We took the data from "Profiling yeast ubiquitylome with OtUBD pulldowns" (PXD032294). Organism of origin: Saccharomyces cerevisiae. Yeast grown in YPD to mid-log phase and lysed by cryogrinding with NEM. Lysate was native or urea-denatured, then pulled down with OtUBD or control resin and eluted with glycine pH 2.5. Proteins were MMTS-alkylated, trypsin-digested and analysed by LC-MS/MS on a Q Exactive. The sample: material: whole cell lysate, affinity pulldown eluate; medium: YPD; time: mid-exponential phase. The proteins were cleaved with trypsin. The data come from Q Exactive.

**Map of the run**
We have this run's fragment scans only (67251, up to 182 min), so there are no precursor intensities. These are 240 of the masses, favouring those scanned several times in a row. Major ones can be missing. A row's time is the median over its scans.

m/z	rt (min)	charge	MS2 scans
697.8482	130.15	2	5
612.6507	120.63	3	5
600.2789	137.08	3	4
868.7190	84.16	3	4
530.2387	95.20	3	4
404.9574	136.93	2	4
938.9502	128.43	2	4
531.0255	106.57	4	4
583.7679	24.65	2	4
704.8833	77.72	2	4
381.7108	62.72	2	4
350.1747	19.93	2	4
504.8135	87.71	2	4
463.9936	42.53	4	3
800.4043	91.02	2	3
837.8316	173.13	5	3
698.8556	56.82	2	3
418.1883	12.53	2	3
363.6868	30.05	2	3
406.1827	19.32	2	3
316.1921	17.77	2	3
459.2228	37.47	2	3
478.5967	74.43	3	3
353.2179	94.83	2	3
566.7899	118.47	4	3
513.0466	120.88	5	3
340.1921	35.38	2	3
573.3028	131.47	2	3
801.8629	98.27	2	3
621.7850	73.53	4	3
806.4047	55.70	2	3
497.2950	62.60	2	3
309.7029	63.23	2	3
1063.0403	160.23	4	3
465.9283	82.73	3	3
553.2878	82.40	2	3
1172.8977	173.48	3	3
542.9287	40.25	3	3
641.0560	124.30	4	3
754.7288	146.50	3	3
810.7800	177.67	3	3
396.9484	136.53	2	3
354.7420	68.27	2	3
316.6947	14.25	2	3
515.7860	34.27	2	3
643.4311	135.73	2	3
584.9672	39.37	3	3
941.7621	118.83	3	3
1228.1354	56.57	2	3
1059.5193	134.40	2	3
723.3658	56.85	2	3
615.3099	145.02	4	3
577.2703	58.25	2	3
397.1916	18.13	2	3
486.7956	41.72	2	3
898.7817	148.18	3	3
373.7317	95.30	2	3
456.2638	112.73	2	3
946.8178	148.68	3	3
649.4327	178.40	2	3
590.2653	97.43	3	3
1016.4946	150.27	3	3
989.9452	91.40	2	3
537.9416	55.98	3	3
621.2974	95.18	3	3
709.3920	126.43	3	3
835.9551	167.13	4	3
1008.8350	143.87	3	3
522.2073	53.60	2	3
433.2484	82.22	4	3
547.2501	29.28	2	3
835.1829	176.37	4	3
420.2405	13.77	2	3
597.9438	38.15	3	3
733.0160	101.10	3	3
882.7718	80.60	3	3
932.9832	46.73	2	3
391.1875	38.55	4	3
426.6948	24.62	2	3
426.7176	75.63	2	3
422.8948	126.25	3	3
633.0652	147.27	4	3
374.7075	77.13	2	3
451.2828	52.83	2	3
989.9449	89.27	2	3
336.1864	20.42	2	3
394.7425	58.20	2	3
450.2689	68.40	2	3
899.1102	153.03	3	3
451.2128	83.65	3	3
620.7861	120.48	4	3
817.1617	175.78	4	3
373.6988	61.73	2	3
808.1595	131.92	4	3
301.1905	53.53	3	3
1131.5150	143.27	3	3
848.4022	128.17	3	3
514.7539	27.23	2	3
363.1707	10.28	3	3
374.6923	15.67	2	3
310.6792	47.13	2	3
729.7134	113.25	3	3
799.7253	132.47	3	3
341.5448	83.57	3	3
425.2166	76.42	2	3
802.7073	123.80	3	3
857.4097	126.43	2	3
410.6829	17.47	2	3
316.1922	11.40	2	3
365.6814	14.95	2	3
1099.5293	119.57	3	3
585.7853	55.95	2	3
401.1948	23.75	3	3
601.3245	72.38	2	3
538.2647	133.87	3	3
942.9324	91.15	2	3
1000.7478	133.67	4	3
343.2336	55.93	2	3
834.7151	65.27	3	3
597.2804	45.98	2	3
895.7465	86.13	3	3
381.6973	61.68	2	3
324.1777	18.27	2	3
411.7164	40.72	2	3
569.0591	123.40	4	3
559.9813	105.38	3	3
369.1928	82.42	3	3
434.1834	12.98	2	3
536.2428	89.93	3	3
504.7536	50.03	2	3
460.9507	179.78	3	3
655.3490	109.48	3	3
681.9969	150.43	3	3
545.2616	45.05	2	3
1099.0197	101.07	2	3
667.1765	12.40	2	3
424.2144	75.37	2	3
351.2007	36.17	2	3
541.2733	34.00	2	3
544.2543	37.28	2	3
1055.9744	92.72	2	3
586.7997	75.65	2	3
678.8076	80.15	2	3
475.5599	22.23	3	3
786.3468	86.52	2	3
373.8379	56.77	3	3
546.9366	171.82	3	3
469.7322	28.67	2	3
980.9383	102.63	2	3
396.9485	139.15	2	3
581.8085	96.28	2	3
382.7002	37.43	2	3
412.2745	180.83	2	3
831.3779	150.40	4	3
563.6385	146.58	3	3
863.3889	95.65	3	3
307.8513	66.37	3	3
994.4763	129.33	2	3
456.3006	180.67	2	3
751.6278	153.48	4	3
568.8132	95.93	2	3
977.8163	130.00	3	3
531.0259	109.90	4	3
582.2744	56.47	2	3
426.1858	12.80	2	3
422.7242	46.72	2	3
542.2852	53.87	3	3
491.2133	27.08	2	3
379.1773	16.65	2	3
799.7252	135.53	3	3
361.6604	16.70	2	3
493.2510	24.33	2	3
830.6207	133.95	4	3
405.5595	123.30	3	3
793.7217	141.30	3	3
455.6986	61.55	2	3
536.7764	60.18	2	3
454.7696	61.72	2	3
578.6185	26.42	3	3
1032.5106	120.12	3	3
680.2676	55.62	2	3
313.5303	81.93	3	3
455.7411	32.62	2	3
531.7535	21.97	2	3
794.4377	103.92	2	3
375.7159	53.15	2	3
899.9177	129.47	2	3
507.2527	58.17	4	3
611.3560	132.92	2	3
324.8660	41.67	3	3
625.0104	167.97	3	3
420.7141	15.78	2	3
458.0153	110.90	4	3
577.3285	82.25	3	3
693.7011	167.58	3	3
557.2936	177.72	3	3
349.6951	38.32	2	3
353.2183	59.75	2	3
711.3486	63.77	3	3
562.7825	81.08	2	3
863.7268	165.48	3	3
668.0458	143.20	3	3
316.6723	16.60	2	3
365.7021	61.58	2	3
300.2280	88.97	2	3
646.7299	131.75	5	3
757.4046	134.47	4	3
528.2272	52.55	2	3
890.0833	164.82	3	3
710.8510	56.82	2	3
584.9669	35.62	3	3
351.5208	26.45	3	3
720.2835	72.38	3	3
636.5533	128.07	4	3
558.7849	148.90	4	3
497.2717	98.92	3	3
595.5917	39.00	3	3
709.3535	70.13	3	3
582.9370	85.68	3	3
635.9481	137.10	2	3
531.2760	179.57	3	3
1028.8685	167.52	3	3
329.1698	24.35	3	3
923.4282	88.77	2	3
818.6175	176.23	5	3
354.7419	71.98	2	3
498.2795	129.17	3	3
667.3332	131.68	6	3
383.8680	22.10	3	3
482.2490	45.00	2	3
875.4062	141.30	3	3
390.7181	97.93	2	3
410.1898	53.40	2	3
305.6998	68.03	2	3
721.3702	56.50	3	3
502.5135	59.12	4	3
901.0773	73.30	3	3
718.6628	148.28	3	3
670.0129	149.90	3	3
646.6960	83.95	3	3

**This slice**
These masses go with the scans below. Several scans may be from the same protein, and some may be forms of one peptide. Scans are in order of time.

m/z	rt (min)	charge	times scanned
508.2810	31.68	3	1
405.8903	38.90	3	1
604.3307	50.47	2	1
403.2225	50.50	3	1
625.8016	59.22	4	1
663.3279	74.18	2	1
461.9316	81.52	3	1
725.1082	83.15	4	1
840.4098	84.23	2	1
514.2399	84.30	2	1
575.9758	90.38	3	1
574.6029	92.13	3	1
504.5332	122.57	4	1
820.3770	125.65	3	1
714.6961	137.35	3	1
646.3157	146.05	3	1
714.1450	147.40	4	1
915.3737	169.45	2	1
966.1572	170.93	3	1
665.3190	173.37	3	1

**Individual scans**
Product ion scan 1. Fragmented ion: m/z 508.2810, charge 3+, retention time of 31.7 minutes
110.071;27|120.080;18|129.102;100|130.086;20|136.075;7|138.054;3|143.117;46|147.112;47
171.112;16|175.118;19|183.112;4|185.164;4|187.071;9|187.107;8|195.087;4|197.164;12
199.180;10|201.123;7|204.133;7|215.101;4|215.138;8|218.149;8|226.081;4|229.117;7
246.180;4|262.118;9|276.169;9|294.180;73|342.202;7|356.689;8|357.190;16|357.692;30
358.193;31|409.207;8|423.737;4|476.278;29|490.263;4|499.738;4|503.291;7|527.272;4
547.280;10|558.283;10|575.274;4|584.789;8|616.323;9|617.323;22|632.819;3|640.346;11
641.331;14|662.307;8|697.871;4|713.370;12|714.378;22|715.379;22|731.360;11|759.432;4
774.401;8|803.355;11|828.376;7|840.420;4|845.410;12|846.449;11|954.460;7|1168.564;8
Candidate: KIIDVNAEHNNKK (very high)
From: Uncharacterized protein YGR130C (YGR130C, P53278)
Peak labels: y1 +K (147.11); y4 +NNK (503.29); y5 +H (640.35); y7 +AE (840.42); y8 +N (954.46); y9 2+ +V (527.27); y10 +D (1168.56); y10 2+ (584.79); y11 2+ +I (641.33); y12 2+ +I (697.87); b6 2+ (342.20); y1-H2O (129.10); y1-NH3 (130.09); y11-NH3 2+ (632.82); immonium H (110.07)

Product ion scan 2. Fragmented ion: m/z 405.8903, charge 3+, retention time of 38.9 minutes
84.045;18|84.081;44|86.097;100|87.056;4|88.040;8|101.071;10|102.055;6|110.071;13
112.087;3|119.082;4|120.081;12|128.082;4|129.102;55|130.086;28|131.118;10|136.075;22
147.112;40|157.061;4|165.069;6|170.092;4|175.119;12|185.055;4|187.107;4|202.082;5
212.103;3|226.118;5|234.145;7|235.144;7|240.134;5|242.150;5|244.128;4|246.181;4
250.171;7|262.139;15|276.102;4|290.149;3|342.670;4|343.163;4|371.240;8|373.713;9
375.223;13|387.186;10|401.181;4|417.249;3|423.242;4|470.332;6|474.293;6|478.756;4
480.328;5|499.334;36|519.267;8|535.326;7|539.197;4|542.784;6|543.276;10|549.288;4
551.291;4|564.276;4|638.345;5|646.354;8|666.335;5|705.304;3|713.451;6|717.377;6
Candidate: LQEKNEVLDK (very high)
From: Uncharacterized protein YGR130C (YGR130C, P53278)
Peak labels: y1 +K (147.11); y2 +D (262.14); y3 +L (375.22); y4 +V (474.29); y6 +NE (717.38); y7 2+ +K (423.24); b2 +LQ (242.15); y1-H2O (129.10); y1-NH3 (130.09); y2-H2O (244.13); y8-H2O 2+ (478.76); y9-H2O 2+ (542.78); y9-NH3 2+ (543.28); internal NEV (343.16); immonium E-H2O (84.05); immonium K-NH3 (84.08); immonium L/I (86.10); immonium N (87.06); immonium D (88.04); immonium Q (101.07); immonium E (102.06)

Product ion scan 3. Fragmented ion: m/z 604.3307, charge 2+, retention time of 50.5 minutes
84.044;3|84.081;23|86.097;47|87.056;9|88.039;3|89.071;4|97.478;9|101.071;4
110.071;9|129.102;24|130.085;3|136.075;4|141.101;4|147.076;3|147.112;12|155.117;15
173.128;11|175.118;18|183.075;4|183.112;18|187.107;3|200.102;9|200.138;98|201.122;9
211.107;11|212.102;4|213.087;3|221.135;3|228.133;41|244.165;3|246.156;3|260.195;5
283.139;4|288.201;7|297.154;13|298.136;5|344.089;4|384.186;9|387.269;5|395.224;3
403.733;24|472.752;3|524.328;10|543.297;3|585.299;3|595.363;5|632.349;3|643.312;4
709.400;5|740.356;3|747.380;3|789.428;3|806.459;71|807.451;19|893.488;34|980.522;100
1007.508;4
Candidate: NLSSPNAHVIR (very high)
From: Sodium/potassium exporting P-type ATPase 2 (ENA2, Q01896) (or a close relative)
Peak labels: y1 +R (175.12); y2 +I (288.20); y3 +V (387.27); y4 +H (524.33); y5 +A (595.36); y6 +N (709.40); y7 +P (806.46); y7 2+ (403.73); y8 +S (893.49); y9 +S (980.52); b2 +NL (228.13); y7-NH3 (789.43); y7-NH3 2+ (395.22); b2-NH3 (211.11); b3-H2O (297.15); b3-NH3 (298.14); b4-H2O (384.19); a1 (87.06); a2 (200.14); internal LS-CO (173.13); internal LS-H2O (183.11); internal LS (201.12); internal PN (212.10); internal PNA (283.14); internal PNAHVI (632.35); immonium L/I (86.10); immonium H (110.07)

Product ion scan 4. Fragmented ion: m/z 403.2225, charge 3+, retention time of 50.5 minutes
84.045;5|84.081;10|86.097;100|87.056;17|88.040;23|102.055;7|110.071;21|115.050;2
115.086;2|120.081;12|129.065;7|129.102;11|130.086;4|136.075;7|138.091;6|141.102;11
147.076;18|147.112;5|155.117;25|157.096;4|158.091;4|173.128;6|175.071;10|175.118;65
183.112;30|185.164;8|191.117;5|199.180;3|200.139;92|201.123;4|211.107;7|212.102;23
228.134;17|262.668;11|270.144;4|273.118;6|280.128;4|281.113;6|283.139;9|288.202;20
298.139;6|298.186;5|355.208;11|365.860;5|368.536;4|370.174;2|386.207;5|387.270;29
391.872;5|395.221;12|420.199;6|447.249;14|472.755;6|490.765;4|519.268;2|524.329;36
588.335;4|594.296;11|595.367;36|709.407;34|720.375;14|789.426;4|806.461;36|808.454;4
The same neutral mass as scan 3, in a different charge state and at about the same time. The peaks in common include that scan's b2, y1, y2, y3, y4, y5, y6 and y7.
Candidate: NLSSPNAHVIR (very high)
From: Sodium/potassium exporting P-type ATPase 2 (ENA2, Q01896) (or a close relative)
Peak labels: y1 +R (175.12); y2 +I (288.20); y3 +V (387.27); y4 +H (524.33); y4 2+ (262.67); y5 +A (595.37); y5 2+ (298.19); y6 +N (709.41); y6 2+ (355.21); y7 +P (806.46); y8 2+ +S (447.25); y9 2+ +S (490.77); b2 +NL (228.13); y1-NH3 (158.09); y7-NH3 2+ (395.22); b2-NH3 (211.11); b3-NH3 (298.14); a1 (87.06); a2 (200.14); internal SS-CO (147.08); internal LS-CO (173.13); internal SS (175.07); internal LS-H2O (183.11); internal LS (201.12); internal PN (212.10); internal PNA (283.14); internal SPNA (370.17); internal PNAH (420.20); internal PNAHV (519.27); immonium L/I (86.10); immonium H (110.07)

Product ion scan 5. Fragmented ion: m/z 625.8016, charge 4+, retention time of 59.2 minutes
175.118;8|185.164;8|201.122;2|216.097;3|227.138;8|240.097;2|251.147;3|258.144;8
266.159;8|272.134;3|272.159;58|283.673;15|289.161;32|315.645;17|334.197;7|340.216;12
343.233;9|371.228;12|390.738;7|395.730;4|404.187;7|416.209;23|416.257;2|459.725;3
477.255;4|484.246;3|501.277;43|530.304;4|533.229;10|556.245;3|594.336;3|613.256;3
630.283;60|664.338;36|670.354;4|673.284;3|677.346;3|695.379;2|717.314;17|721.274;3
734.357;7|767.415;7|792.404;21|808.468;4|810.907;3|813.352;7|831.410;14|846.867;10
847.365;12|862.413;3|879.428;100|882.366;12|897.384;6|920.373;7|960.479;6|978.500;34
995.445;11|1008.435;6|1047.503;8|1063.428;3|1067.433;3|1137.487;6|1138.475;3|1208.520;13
Candidate: HKQTVLTPSYHAEQYSPEDNR (very high)
From: Glutamine-dependent NAD(+) synthetase (QNS1, P38795)
Peak labels: y1 +R (175.12); y2 +N (289.16); y3 +D (404.19); y4 +E (533.23); y5 +P (630.28); y5 2+ (315.65); y6 +S (717.31); y8 +QY (1008.44); y9 +E (1137.49); y10 +A (1208.52); y11 2+ +H (673.28); y14 2+ +PSY (846.87); y15 2+ +T (897.38); b2 +HK (266.16); b5 +QTV (594.34); b7 +LT (808.47); b14 2+ (810.91); y2-NH3 (272.13); y5-NH3 (613.26); b4-H2O (477.26); b7-H2O 2+ (395.73); y14 2+ isotope (847.37)

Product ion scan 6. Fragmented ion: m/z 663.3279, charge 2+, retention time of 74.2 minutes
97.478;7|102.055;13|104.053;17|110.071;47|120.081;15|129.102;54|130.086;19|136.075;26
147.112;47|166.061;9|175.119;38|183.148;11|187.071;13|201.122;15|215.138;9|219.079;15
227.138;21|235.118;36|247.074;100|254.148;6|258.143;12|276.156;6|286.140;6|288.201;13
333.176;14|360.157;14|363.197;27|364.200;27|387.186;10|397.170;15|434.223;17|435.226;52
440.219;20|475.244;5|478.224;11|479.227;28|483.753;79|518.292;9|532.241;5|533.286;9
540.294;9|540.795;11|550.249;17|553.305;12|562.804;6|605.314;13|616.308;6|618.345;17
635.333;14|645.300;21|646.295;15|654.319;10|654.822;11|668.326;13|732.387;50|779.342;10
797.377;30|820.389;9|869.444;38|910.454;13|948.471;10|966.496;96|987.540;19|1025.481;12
Candidate: MDLPHNALTGEK (very high)
From: Sodium/potassium exporting P-type ATPase 2 (ENA2, Q01896) (or a close relative)
Peak labels: y1 +K (147.11); y2 +E (276.16); y3 +G (333.18); y4 +T (434.22); y6 +AL (618.35); y7 +N (732.39); y8 +H (869.44); y8 2+ (435.23); y9 +P (966.50); y9 2+ (483.75); y10 2+ +L (540.29); b2 +MD (247.07); b3 +L (360.16); b7 (779.34); y1-H2O (129.10); y1-NH3 (130.09); y2-H2O (258.14); a2 (219.08); precursor-H2O 2+ (654.32); internal GE (187.07); internal LT (215.14); internal PH (235.12); immonium E (102.06); immonium M (104.05); immonium H (110.07); y10 2+ isotope (540.80); precursor-H2O 2+ isotope (654.82)

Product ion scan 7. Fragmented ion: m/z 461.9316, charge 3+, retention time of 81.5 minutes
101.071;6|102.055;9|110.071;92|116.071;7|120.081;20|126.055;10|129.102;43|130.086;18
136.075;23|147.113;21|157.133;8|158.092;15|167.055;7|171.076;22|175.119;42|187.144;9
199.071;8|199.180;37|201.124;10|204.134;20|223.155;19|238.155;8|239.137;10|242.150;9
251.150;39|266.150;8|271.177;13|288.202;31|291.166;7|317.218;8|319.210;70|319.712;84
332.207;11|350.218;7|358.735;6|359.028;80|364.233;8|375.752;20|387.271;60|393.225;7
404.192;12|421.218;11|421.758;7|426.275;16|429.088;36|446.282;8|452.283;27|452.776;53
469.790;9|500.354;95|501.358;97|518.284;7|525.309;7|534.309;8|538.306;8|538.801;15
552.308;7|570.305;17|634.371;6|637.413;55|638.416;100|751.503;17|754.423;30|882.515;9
Candidate: LLQM(+15.99)KPGPWLGK (high)
From: CCA tRNA nucleotidyltransferase, mitochondrial (CCA1, P21269)
Peak labels: y1 +K (147.11); y2 +G (204.13); y3 +L (317.22); y7 (754.42); y8 +K (882.52); y1-H2O (129.10); y1-NH3 (130.09); a2 (199.18); immonium Q (101.07)

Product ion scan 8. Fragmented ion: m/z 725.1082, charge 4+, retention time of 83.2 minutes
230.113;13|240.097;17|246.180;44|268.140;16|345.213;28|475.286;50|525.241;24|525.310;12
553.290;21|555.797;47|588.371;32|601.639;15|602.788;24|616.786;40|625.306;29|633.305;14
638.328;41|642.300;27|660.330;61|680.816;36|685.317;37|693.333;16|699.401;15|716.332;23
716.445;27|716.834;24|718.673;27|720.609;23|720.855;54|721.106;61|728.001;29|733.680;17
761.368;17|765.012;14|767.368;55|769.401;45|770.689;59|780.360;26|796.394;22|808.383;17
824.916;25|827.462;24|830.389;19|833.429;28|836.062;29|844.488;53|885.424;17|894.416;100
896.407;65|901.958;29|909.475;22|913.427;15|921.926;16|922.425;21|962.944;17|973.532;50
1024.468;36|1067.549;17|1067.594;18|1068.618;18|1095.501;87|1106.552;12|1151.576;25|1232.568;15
Candidate: (-17.03)-QRQELEEQAHQAQLDHEQQITQVK (very high)
From: Uncharacterized protein YGR130C (YGR130C, P53278)
Peak labels: y2 +VK (246.18); y4 +TQ (475.29); y5 +I (588.37); y7 +QQ (844.49); y8 +E (973.53); y9 2+ +H (555.80); y13 2+ (769.40); y14 2+ +Q (833.43); y15 2+ +H (901.96); y15 3+ (601.64); b2 +(-17.03)-QR (268.14); b4 +QE (525.24); b5 +L (638.33); b6 +E (767.37); b7 +E (896.41); b8 +Q (1024.47); b9 +A (1095.50); b10 +H (1232.57); b10 2+ (616.79); b11 2+ +Q (680.82); b12 2+ +A (716.33); b13 2+ +Q (780.36); b15 2+ +LD (894.42); b16 2+ +H (962.94); b16 3+ (642.30); b17 3+ +E (685.32); b18 3+ +Q (728.00); b19 3+ +Q (770.69); b20 3+ +I (808.38); y6-NH3 (699.40); y7-NH3 (827.46); y14-NH3 2+ (824.92); b15-H2O 2+ (885.42); precursor-H2O 4+ (720.61); precursor-NH3 4+ (720.86); internal TQ (230.11); b12 2+ isotope (716.83); precursor-NH3 4+ isotope (721.11)

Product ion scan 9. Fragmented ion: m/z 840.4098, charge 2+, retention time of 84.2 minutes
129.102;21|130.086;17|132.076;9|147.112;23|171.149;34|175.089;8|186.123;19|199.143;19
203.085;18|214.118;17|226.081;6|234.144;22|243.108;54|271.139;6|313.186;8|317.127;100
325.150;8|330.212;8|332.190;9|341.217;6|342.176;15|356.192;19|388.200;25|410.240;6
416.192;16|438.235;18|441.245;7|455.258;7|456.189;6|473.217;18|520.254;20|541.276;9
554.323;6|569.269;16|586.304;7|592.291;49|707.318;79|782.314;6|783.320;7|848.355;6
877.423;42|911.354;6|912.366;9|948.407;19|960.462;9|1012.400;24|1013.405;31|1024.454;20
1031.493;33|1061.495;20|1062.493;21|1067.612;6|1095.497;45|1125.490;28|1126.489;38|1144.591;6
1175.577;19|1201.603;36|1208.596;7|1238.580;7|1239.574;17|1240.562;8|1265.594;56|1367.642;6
Candidate: MANVGIAM(+15.99)GINGSDVSK (high)
From: Sodium/potassium exporting P-type ATPase 2 (ENA2, Q01896) (or a close relative)
Peak labels: y1 +K (147.11); y2 +S (234.14); y6 (592.29); b2 +MA (203.09); b3 +N (317.13); b4 +V (416.19); b5 +G (473.22); b6 +I (586.30); y1-H2O (129.10); y1-NH3 (130.09); b5-NH3 (456.19); b6-NH3 (569.27); a2 (175.09); a4 (388.20); internal NVG (271.14); internal VGIA (341.22); internal ANVG (342.18)

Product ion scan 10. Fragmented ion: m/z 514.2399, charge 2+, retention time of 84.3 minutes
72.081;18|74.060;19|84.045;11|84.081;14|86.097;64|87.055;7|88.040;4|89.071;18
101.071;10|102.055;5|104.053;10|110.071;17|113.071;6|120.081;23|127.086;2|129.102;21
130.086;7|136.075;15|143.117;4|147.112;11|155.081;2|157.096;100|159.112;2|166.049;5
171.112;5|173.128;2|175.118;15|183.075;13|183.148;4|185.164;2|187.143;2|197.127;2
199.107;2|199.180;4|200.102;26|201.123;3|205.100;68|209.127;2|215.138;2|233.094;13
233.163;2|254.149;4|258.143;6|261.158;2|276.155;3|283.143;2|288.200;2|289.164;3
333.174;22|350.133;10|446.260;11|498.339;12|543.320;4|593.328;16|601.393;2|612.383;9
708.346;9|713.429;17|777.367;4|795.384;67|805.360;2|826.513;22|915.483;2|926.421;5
Candidate: TMSDFLGEK (very high)
From: Rab proteins geranylgeranyltransferase component A (MRS6, P32864)
Peak labels: y1 +K (147.11); y2 +E (276.16); y3 +G (333.17); y4 +L (446.26); y5 +F (593.33); y6 +D (708.35); y7 +S (795.38); y8 +M (926.42); b2 +TM (233.09); y1-H2O (129.10); y1-NH3 (130.09); y2-H2O (258.14); y7-H2O (777.37); a1 (74.06); a2 (205.10); internal LG-CO (143.12); internal LG (171.11); internal FL-CO (233.16); internal FL (261.16); internal SDF (350.13); immonium E-H2O (84.05); immonium K-NH3 (84.08); immonium L/I (86.10); immonium D (88.04); immonium E (102.06); immonium M (104.05); immonium F (120.08)

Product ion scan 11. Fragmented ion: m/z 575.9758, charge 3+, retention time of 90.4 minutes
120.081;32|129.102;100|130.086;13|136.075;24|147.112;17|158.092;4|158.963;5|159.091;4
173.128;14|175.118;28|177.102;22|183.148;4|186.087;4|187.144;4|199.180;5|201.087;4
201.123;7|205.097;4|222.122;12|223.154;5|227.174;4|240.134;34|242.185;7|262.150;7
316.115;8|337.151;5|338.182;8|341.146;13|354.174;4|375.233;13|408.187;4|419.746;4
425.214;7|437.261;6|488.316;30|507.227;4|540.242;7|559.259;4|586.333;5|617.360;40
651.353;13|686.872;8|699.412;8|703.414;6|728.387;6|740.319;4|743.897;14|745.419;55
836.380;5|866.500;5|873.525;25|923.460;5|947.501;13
Candidate: (-17.03)-QKNADEALKQEILSR (very high)
From: Uncharacterized protein YGR130C (YGR130C, P53278)
Peak labels: y1 +R (175.12); y2 +S (262.15); y3 +L (375.23); y4 +I (488.32); y5 +E (617.36); y6 +Q (745.42); y7 2+ +K (437.26); y11 2+ (651.35); y12 2+ +A (686.87); y13 2+ +N (743.90); b2 +(-17.03)-QK (240.13); b3 +N (354.17); b4 +A (425.21); b5 +D (540.24); b7 +EA (740.32); y1-NH3 (158.09); y6-NH3 (728.39); b2-H2O (222.12); b3-NH3 (337.15); b4-NH3 (408.19); b8-NH3 (836.38); internal LS-CO (173.13); internal NA (186.09); internal IL-CO (199.18); internal EA (201.09); internal LS (201.12); internal IL (227.17); internal LK (242.19); internal ADE (316.12)

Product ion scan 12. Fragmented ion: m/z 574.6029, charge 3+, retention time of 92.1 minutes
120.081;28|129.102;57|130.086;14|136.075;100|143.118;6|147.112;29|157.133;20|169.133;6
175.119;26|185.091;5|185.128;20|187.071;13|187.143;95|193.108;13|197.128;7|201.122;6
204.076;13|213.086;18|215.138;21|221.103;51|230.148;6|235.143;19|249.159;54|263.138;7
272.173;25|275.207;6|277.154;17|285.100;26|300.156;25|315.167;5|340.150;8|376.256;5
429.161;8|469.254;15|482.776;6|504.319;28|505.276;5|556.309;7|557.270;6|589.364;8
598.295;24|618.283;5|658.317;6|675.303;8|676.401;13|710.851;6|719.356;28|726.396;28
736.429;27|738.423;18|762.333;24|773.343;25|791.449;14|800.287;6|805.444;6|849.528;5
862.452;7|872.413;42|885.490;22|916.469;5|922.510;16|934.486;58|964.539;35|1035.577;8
Candidate: M(+15.99)HPDTDSPVKEFFR (very high)
From: Sodium/potassium exporting P-type ATPase 2 (ENA2, Q01896) (or a close relative)
Peak labels: y1 +R (175.12); y3 +FF (469.25); y4 +E (598.30); y5 +K (726.40); y7 +PV (922.51); y8 2+ +S (505.28); y12 2+ (719.36); b2 +M(+15.99)H (285.10); b7 (800.29); y12-NH3 2+ (710.85); b2-CH4SO (221.10); immonium F (120.08)
Probably mixed in: LADIFNVTKK/2 at m/z 574.84, with y1 (147.11); b2 (185.13); y2 (275.21); b3 (300.16); y3 (376.26); y5 (589.36); y6 (736.43); y8 (964.54); y9 (1035.58)

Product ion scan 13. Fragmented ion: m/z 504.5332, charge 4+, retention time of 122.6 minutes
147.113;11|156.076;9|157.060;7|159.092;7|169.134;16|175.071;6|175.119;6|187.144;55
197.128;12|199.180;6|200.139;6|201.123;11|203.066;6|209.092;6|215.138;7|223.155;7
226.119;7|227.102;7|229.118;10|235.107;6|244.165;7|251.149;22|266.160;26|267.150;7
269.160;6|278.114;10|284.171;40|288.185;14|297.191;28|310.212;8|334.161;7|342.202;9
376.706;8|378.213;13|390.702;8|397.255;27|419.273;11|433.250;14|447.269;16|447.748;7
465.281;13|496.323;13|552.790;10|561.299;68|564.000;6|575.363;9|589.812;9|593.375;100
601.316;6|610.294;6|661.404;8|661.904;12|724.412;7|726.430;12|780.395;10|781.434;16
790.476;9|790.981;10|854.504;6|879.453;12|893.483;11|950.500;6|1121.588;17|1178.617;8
Candidate: NKETHGLILDIGMPVLHK (very high)
From: Glutamine-dependent NAD(+) synthetase (QNS1, P38795)
Peak labels: y1 +K (147.11); y2 +H (284.17); y3 +L (397.26); y4 +V (496.32); y5 +P (593.38); y5 2+ (297.19); y6 +M (724.41); y7 +G (781.43); b5 (610.29); b6 2+ +G (334.16); b7 +L (780.40); b7 2+ (390.70); b8 +I (893.48); b10 +LD (1121.59); b10 2+ (561.30); y2-H2O (266.16); b2-NH3 (226.12); b10-NH3 2+ (552.79); internal PV-CO (169.13); internal PV (197.13); internal LD-CO (201.12); internal LH-CO (223.16); internal LD (229.12); internal LH (251.15); internal PVL (310.21); internal ILD (342.20); internal PVLH (447.27)

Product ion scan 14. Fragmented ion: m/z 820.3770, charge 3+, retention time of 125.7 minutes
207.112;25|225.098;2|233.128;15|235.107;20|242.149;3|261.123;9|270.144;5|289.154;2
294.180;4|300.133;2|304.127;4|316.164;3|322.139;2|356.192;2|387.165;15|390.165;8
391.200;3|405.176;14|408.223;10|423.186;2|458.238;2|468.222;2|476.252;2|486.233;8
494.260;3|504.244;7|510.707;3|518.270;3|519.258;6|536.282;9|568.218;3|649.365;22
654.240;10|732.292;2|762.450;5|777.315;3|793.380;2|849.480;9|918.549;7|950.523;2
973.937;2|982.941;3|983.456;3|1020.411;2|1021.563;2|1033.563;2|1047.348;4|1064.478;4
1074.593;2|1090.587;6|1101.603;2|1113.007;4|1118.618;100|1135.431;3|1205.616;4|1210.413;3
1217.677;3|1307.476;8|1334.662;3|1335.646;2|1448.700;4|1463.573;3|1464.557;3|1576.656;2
Candidate: FSPYEYSHNEDGDVGILQNFK (very high)
From: Sodium/potassium exporting P-type ATPase 2 (ENA2, Q01896) (or a close relative)
Peak labels: y2 +FK (294.18); y3 +N (408.22); y4 +Q (536.28); y5 +L (649.37); y6 +I (762.45); y9 +DVG (1033.56); y10 +G (1090.59); y11 +D (1205.62); y12 +E (1334.66); y13 +N (1448.70); y14 2+ +H (793.38); y17 2+ +EYS (982.94); y18 2+ +Y (1064.48); y19 2+ +P (1113.01); b2 +FS (235.11); y3-NH3 (391.20); y4-H2O (518.27); y4-NH3 (519.26); y17-H2O 2+ (973.94); a2 (207.11); internal LQN (356.19); internal PYE (390.17); internal PYEYSH (777.32)
Probably mixed in: SFSTVPATPLTYSLR/2 at m/z 820.44, with b3 (322.14); b4 (423.19); y7 (849.48); y8 (950.52); y9 (1021.56); y10 (1118.62); y11 (1217.68)

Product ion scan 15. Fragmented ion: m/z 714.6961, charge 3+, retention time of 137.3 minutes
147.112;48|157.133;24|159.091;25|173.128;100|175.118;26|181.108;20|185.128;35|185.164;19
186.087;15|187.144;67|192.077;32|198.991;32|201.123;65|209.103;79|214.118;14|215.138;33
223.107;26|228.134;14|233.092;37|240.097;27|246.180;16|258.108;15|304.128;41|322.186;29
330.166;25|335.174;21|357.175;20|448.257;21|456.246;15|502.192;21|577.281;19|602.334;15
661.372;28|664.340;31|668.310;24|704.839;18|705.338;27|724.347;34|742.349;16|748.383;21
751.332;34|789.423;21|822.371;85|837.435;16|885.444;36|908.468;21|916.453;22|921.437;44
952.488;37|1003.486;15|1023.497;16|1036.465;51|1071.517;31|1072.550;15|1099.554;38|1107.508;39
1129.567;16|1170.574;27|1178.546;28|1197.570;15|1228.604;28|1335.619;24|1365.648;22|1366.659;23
Candidate: AHLENVIFFWHNDSSVVK (very high)
From: CCA tRNA nucleotidyltransferase, mitochondrial (CCA1, P21269)
Peak labels: y1 +K (147.11); y2 +V (246.18); y3 2+ +V (173.13); y7 (748.38); y8 +H (885.44); y9 +W (1071.52); y11 +FF (1365.65); b2 +AH (209.10); b3 +L (322.19); b6 +ENV (664.34); a2 (181.11); internal LEN (357.18); internal LENV (456.25); immonium W (159.09); y11 isotope (1366.66)
Probably mixed in: YSAADVAC(+45.99)WGALR/2 at m/z 714.82, with y1 (175.12); y6 (751.33); y7 (822.37); y8 (921.44); y9 (1036.47); y10 (1107.51); y11 (1178.55)

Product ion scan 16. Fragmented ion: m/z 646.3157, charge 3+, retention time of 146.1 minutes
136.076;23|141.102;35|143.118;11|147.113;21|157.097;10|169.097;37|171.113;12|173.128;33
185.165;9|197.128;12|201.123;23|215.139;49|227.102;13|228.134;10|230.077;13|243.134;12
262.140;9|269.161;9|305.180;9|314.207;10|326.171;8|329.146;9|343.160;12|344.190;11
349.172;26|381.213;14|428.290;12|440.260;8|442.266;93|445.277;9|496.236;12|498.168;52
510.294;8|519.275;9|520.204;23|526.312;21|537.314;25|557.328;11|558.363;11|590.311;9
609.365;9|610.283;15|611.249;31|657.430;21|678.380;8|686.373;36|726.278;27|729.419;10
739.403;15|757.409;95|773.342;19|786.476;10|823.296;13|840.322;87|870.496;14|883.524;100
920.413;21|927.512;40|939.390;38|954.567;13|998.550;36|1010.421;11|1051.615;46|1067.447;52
Candidate: KLDSLEALGAVNDIC(+45.99)SDK (very high)
From: Sodium/potassium exporting P-type ATPase 2 (ENA2, Q01896) (or a close relative)
Peak labels: y1 +K (147.11); y2 +D (262.14); y3 +S (349.17); y4 +C(+45.99) (498.17); y5 +I (611.25); y6 +D (726.28); y7 +N (840.32); y8 +V (939.39); y9 +A (1010.42); y10 +G (1067.45); b5 (557.33); b6 +E (686.37); b7 +A (757.41); b8 +L (870.50); b9 +G (927.51); b10 +A (998.55); y7-NH3 (823.30); b7-H2O (739.40); internal LG-CO (143.12); internal LG (171.11); internal SL-CO (173.13); internal SL (201.12); internal LE-CO (215.14); internal GAV (228.13); internal ND (230.08); internal LE (243.13); internal VND (329.15); internal NDI (343.16)

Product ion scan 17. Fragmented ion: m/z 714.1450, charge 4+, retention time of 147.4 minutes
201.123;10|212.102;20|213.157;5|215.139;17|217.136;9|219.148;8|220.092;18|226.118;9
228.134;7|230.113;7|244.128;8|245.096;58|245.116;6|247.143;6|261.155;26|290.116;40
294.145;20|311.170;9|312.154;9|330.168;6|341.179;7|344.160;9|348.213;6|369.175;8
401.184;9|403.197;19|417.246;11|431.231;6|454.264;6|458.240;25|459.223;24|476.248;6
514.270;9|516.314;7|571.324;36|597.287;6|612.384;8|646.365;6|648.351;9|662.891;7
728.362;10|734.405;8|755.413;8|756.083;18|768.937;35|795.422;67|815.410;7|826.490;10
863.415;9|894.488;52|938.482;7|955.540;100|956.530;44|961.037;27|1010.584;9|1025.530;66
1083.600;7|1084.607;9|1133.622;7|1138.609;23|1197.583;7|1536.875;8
Candidate: not identified

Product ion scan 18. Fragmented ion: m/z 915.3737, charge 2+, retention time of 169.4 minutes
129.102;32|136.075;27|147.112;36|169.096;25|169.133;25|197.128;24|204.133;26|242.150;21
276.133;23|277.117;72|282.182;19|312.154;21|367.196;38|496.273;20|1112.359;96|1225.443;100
Candidate: GAFESIISC(+45.99)C(+45.99)SSWYGK (high)
From: Sodium/potassium exporting P-type ATPase 2 (ENA2, Q01896) (or a close relative)
Peak labels: y1 +K (147.11); y2 +G (204.13); y3 +Y (367.20); y9 (1112.36); y10 +I (1225.44); b3 +GAF (276.13); y1-H2O (129.10); internal FE (277.12); immonium Y (136.08)

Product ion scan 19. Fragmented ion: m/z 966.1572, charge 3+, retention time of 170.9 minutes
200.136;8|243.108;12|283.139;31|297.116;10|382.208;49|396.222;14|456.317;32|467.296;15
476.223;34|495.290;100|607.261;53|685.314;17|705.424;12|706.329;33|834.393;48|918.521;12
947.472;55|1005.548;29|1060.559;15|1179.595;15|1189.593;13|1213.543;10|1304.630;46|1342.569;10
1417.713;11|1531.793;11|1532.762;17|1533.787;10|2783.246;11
Candidate: IPNAVPISSGQDWNLDELLQVMWDR (high)
From: Ribosome-interacting GTPase 1 (RBG1, P39729)
Peak labels: y3 +WDR (476.22); y4 +M (607.26); y5 +V (706.33); y6 +Q (834.39); y7 +L (947.47); y8 +L (1060.56); y9 +E (1189.59); y10 +D (1304.63); y11 +L (1417.71); b4 (396.22); b5 +V (495.29); b7 +PI (705.42); b12 (1179.60); a5 (467.30); internal PNA (283.14); internal PNAV (382.21)

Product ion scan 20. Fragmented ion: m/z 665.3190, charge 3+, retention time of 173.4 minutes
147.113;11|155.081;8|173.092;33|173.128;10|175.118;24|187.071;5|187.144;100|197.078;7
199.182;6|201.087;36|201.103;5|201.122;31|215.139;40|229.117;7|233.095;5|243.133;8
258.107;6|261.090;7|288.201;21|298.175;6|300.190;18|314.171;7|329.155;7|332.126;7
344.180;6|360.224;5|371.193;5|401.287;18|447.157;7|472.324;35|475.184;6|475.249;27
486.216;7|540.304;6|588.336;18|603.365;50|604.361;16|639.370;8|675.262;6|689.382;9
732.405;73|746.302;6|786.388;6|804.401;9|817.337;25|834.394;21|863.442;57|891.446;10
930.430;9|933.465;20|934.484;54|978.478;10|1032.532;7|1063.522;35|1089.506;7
Candidate: AEMDIDAALEAMEMALLR picked at isotope +1 (very high)
From: Rab proteins geranylgeranyltransferase component A (MRS6, P32864)
Peak labels: y1 +R (175.12); y2 +L (288.20); y3 +L (401.29); y4 +A (472.32); y5 +M (603.37); y6 +E (732.41); y7 +M (863.44); y8 +A (934.48); y9 +E (1063.52); b2 +AE (201.09); b3 +M (332.13); b4 +D (447.16); b6 +ID (675.26); b7 +A (746.30); b8 +A (817.34); b9 +L (930.43); a2 (173.09); internal DA (187.07); internal DI-CO (201.12); internal LE-CO (215.14); internal DI (229.12); internal EM-CO (233.10); internal LE (243.13); internal DAA (258.11); internal EM (261.09); internal ALE (314.17); internal IDAA (371.19); internal MDID (475.18)

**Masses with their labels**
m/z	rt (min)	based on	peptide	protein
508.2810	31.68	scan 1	KIIDVNAEHNNKK	YGR130C
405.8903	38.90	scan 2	LQEKNEVLDK	YGR130C
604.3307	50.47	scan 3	NLSSPNAHVIR	ENA2 (or a close relative)
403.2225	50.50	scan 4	NLSSPNAHVIR	ENA2 (or a close relative)
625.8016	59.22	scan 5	HKQTVLTPSYHAEQYSPEDNR	QNS1
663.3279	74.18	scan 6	MDLPHNALTGEK	ENA2 (or a close relative)
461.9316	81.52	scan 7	LLQM(+15.99)KPGPWLGK	CCA1
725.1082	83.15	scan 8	(-17.03)-QRQELEEQAHQAQLDHEQQITQVK	YGR130C
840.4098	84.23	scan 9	MANVGIAM(+15.99)GINGSDVSK	ENA2 (or a close relative)
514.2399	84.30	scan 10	TMSDFLGEK	MRS6
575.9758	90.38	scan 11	(-17.03)-QKNADEALKQEILSR	YGR130C
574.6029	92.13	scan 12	M(+15.99)HPDTDSPVKEFFR	ENA2 (or a close relative)
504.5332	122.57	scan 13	NKETHGLILDIGMPVLHK	QNS1
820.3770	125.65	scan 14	FSPYEYSHNEDGDVGILQNFK	ENA2 (or a close relative)
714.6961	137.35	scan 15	AHLENVIFFWHNDSSVVK	CCA1
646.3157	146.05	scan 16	KLDSLEALGAVNDIC(+45.99)SDK	ENA2 (or a close relative)
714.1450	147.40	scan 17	unknown	-
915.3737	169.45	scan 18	GAFESIISC(+45.99)C(+45.99)SSWYGK	ENA2 (or a close relative)
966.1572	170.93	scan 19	IPNAVPISSGQDWNLDELLQVMWDR	RBG1
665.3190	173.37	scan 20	AEMDIDAALEAMEMALLR picked at isotope +1	MRS6

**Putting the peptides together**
- Scans 1, 2, 8 and 11: 4 peptides of Uncharacterized protein YGR130C (YGR130C, P53278). These scans cover residues 493-505, 520-529, 690-713 and 756-770 of its 816 residues.
- Scans 3, 4, 6, 9, 12, 14, 16 and 18: 7 peptides of Sodium/potassium exporting P-type ATPase 2 (ENA2, Q01896). These scans cover residues 124-134, 353-370, 414-434, 493-504, 562-577, 767-783 and 971-984 of its 1091 residues. Each could also come from a close relative.
- Scans 5 and 13: 2 peptides of Glutamine-dependent NAD(+) synthetase (QNS1, P38795). These scans cover residues 76-93 and 654-674 of its 714 residues.
- Scans 7 and 15: 2 peptides of CCA tRNA nucleotidyltransferase, mitochondrial (CCA1, P21269). These scans cover residues 284-301 and 503-514 of its 546 residues.
- Scans 10 and 20: 2 peptides of Rab proteins geranylgeranyltransferase component A (MRS6, P32864). These scans cover residues 221-229 and 422-439 of its 603 residues.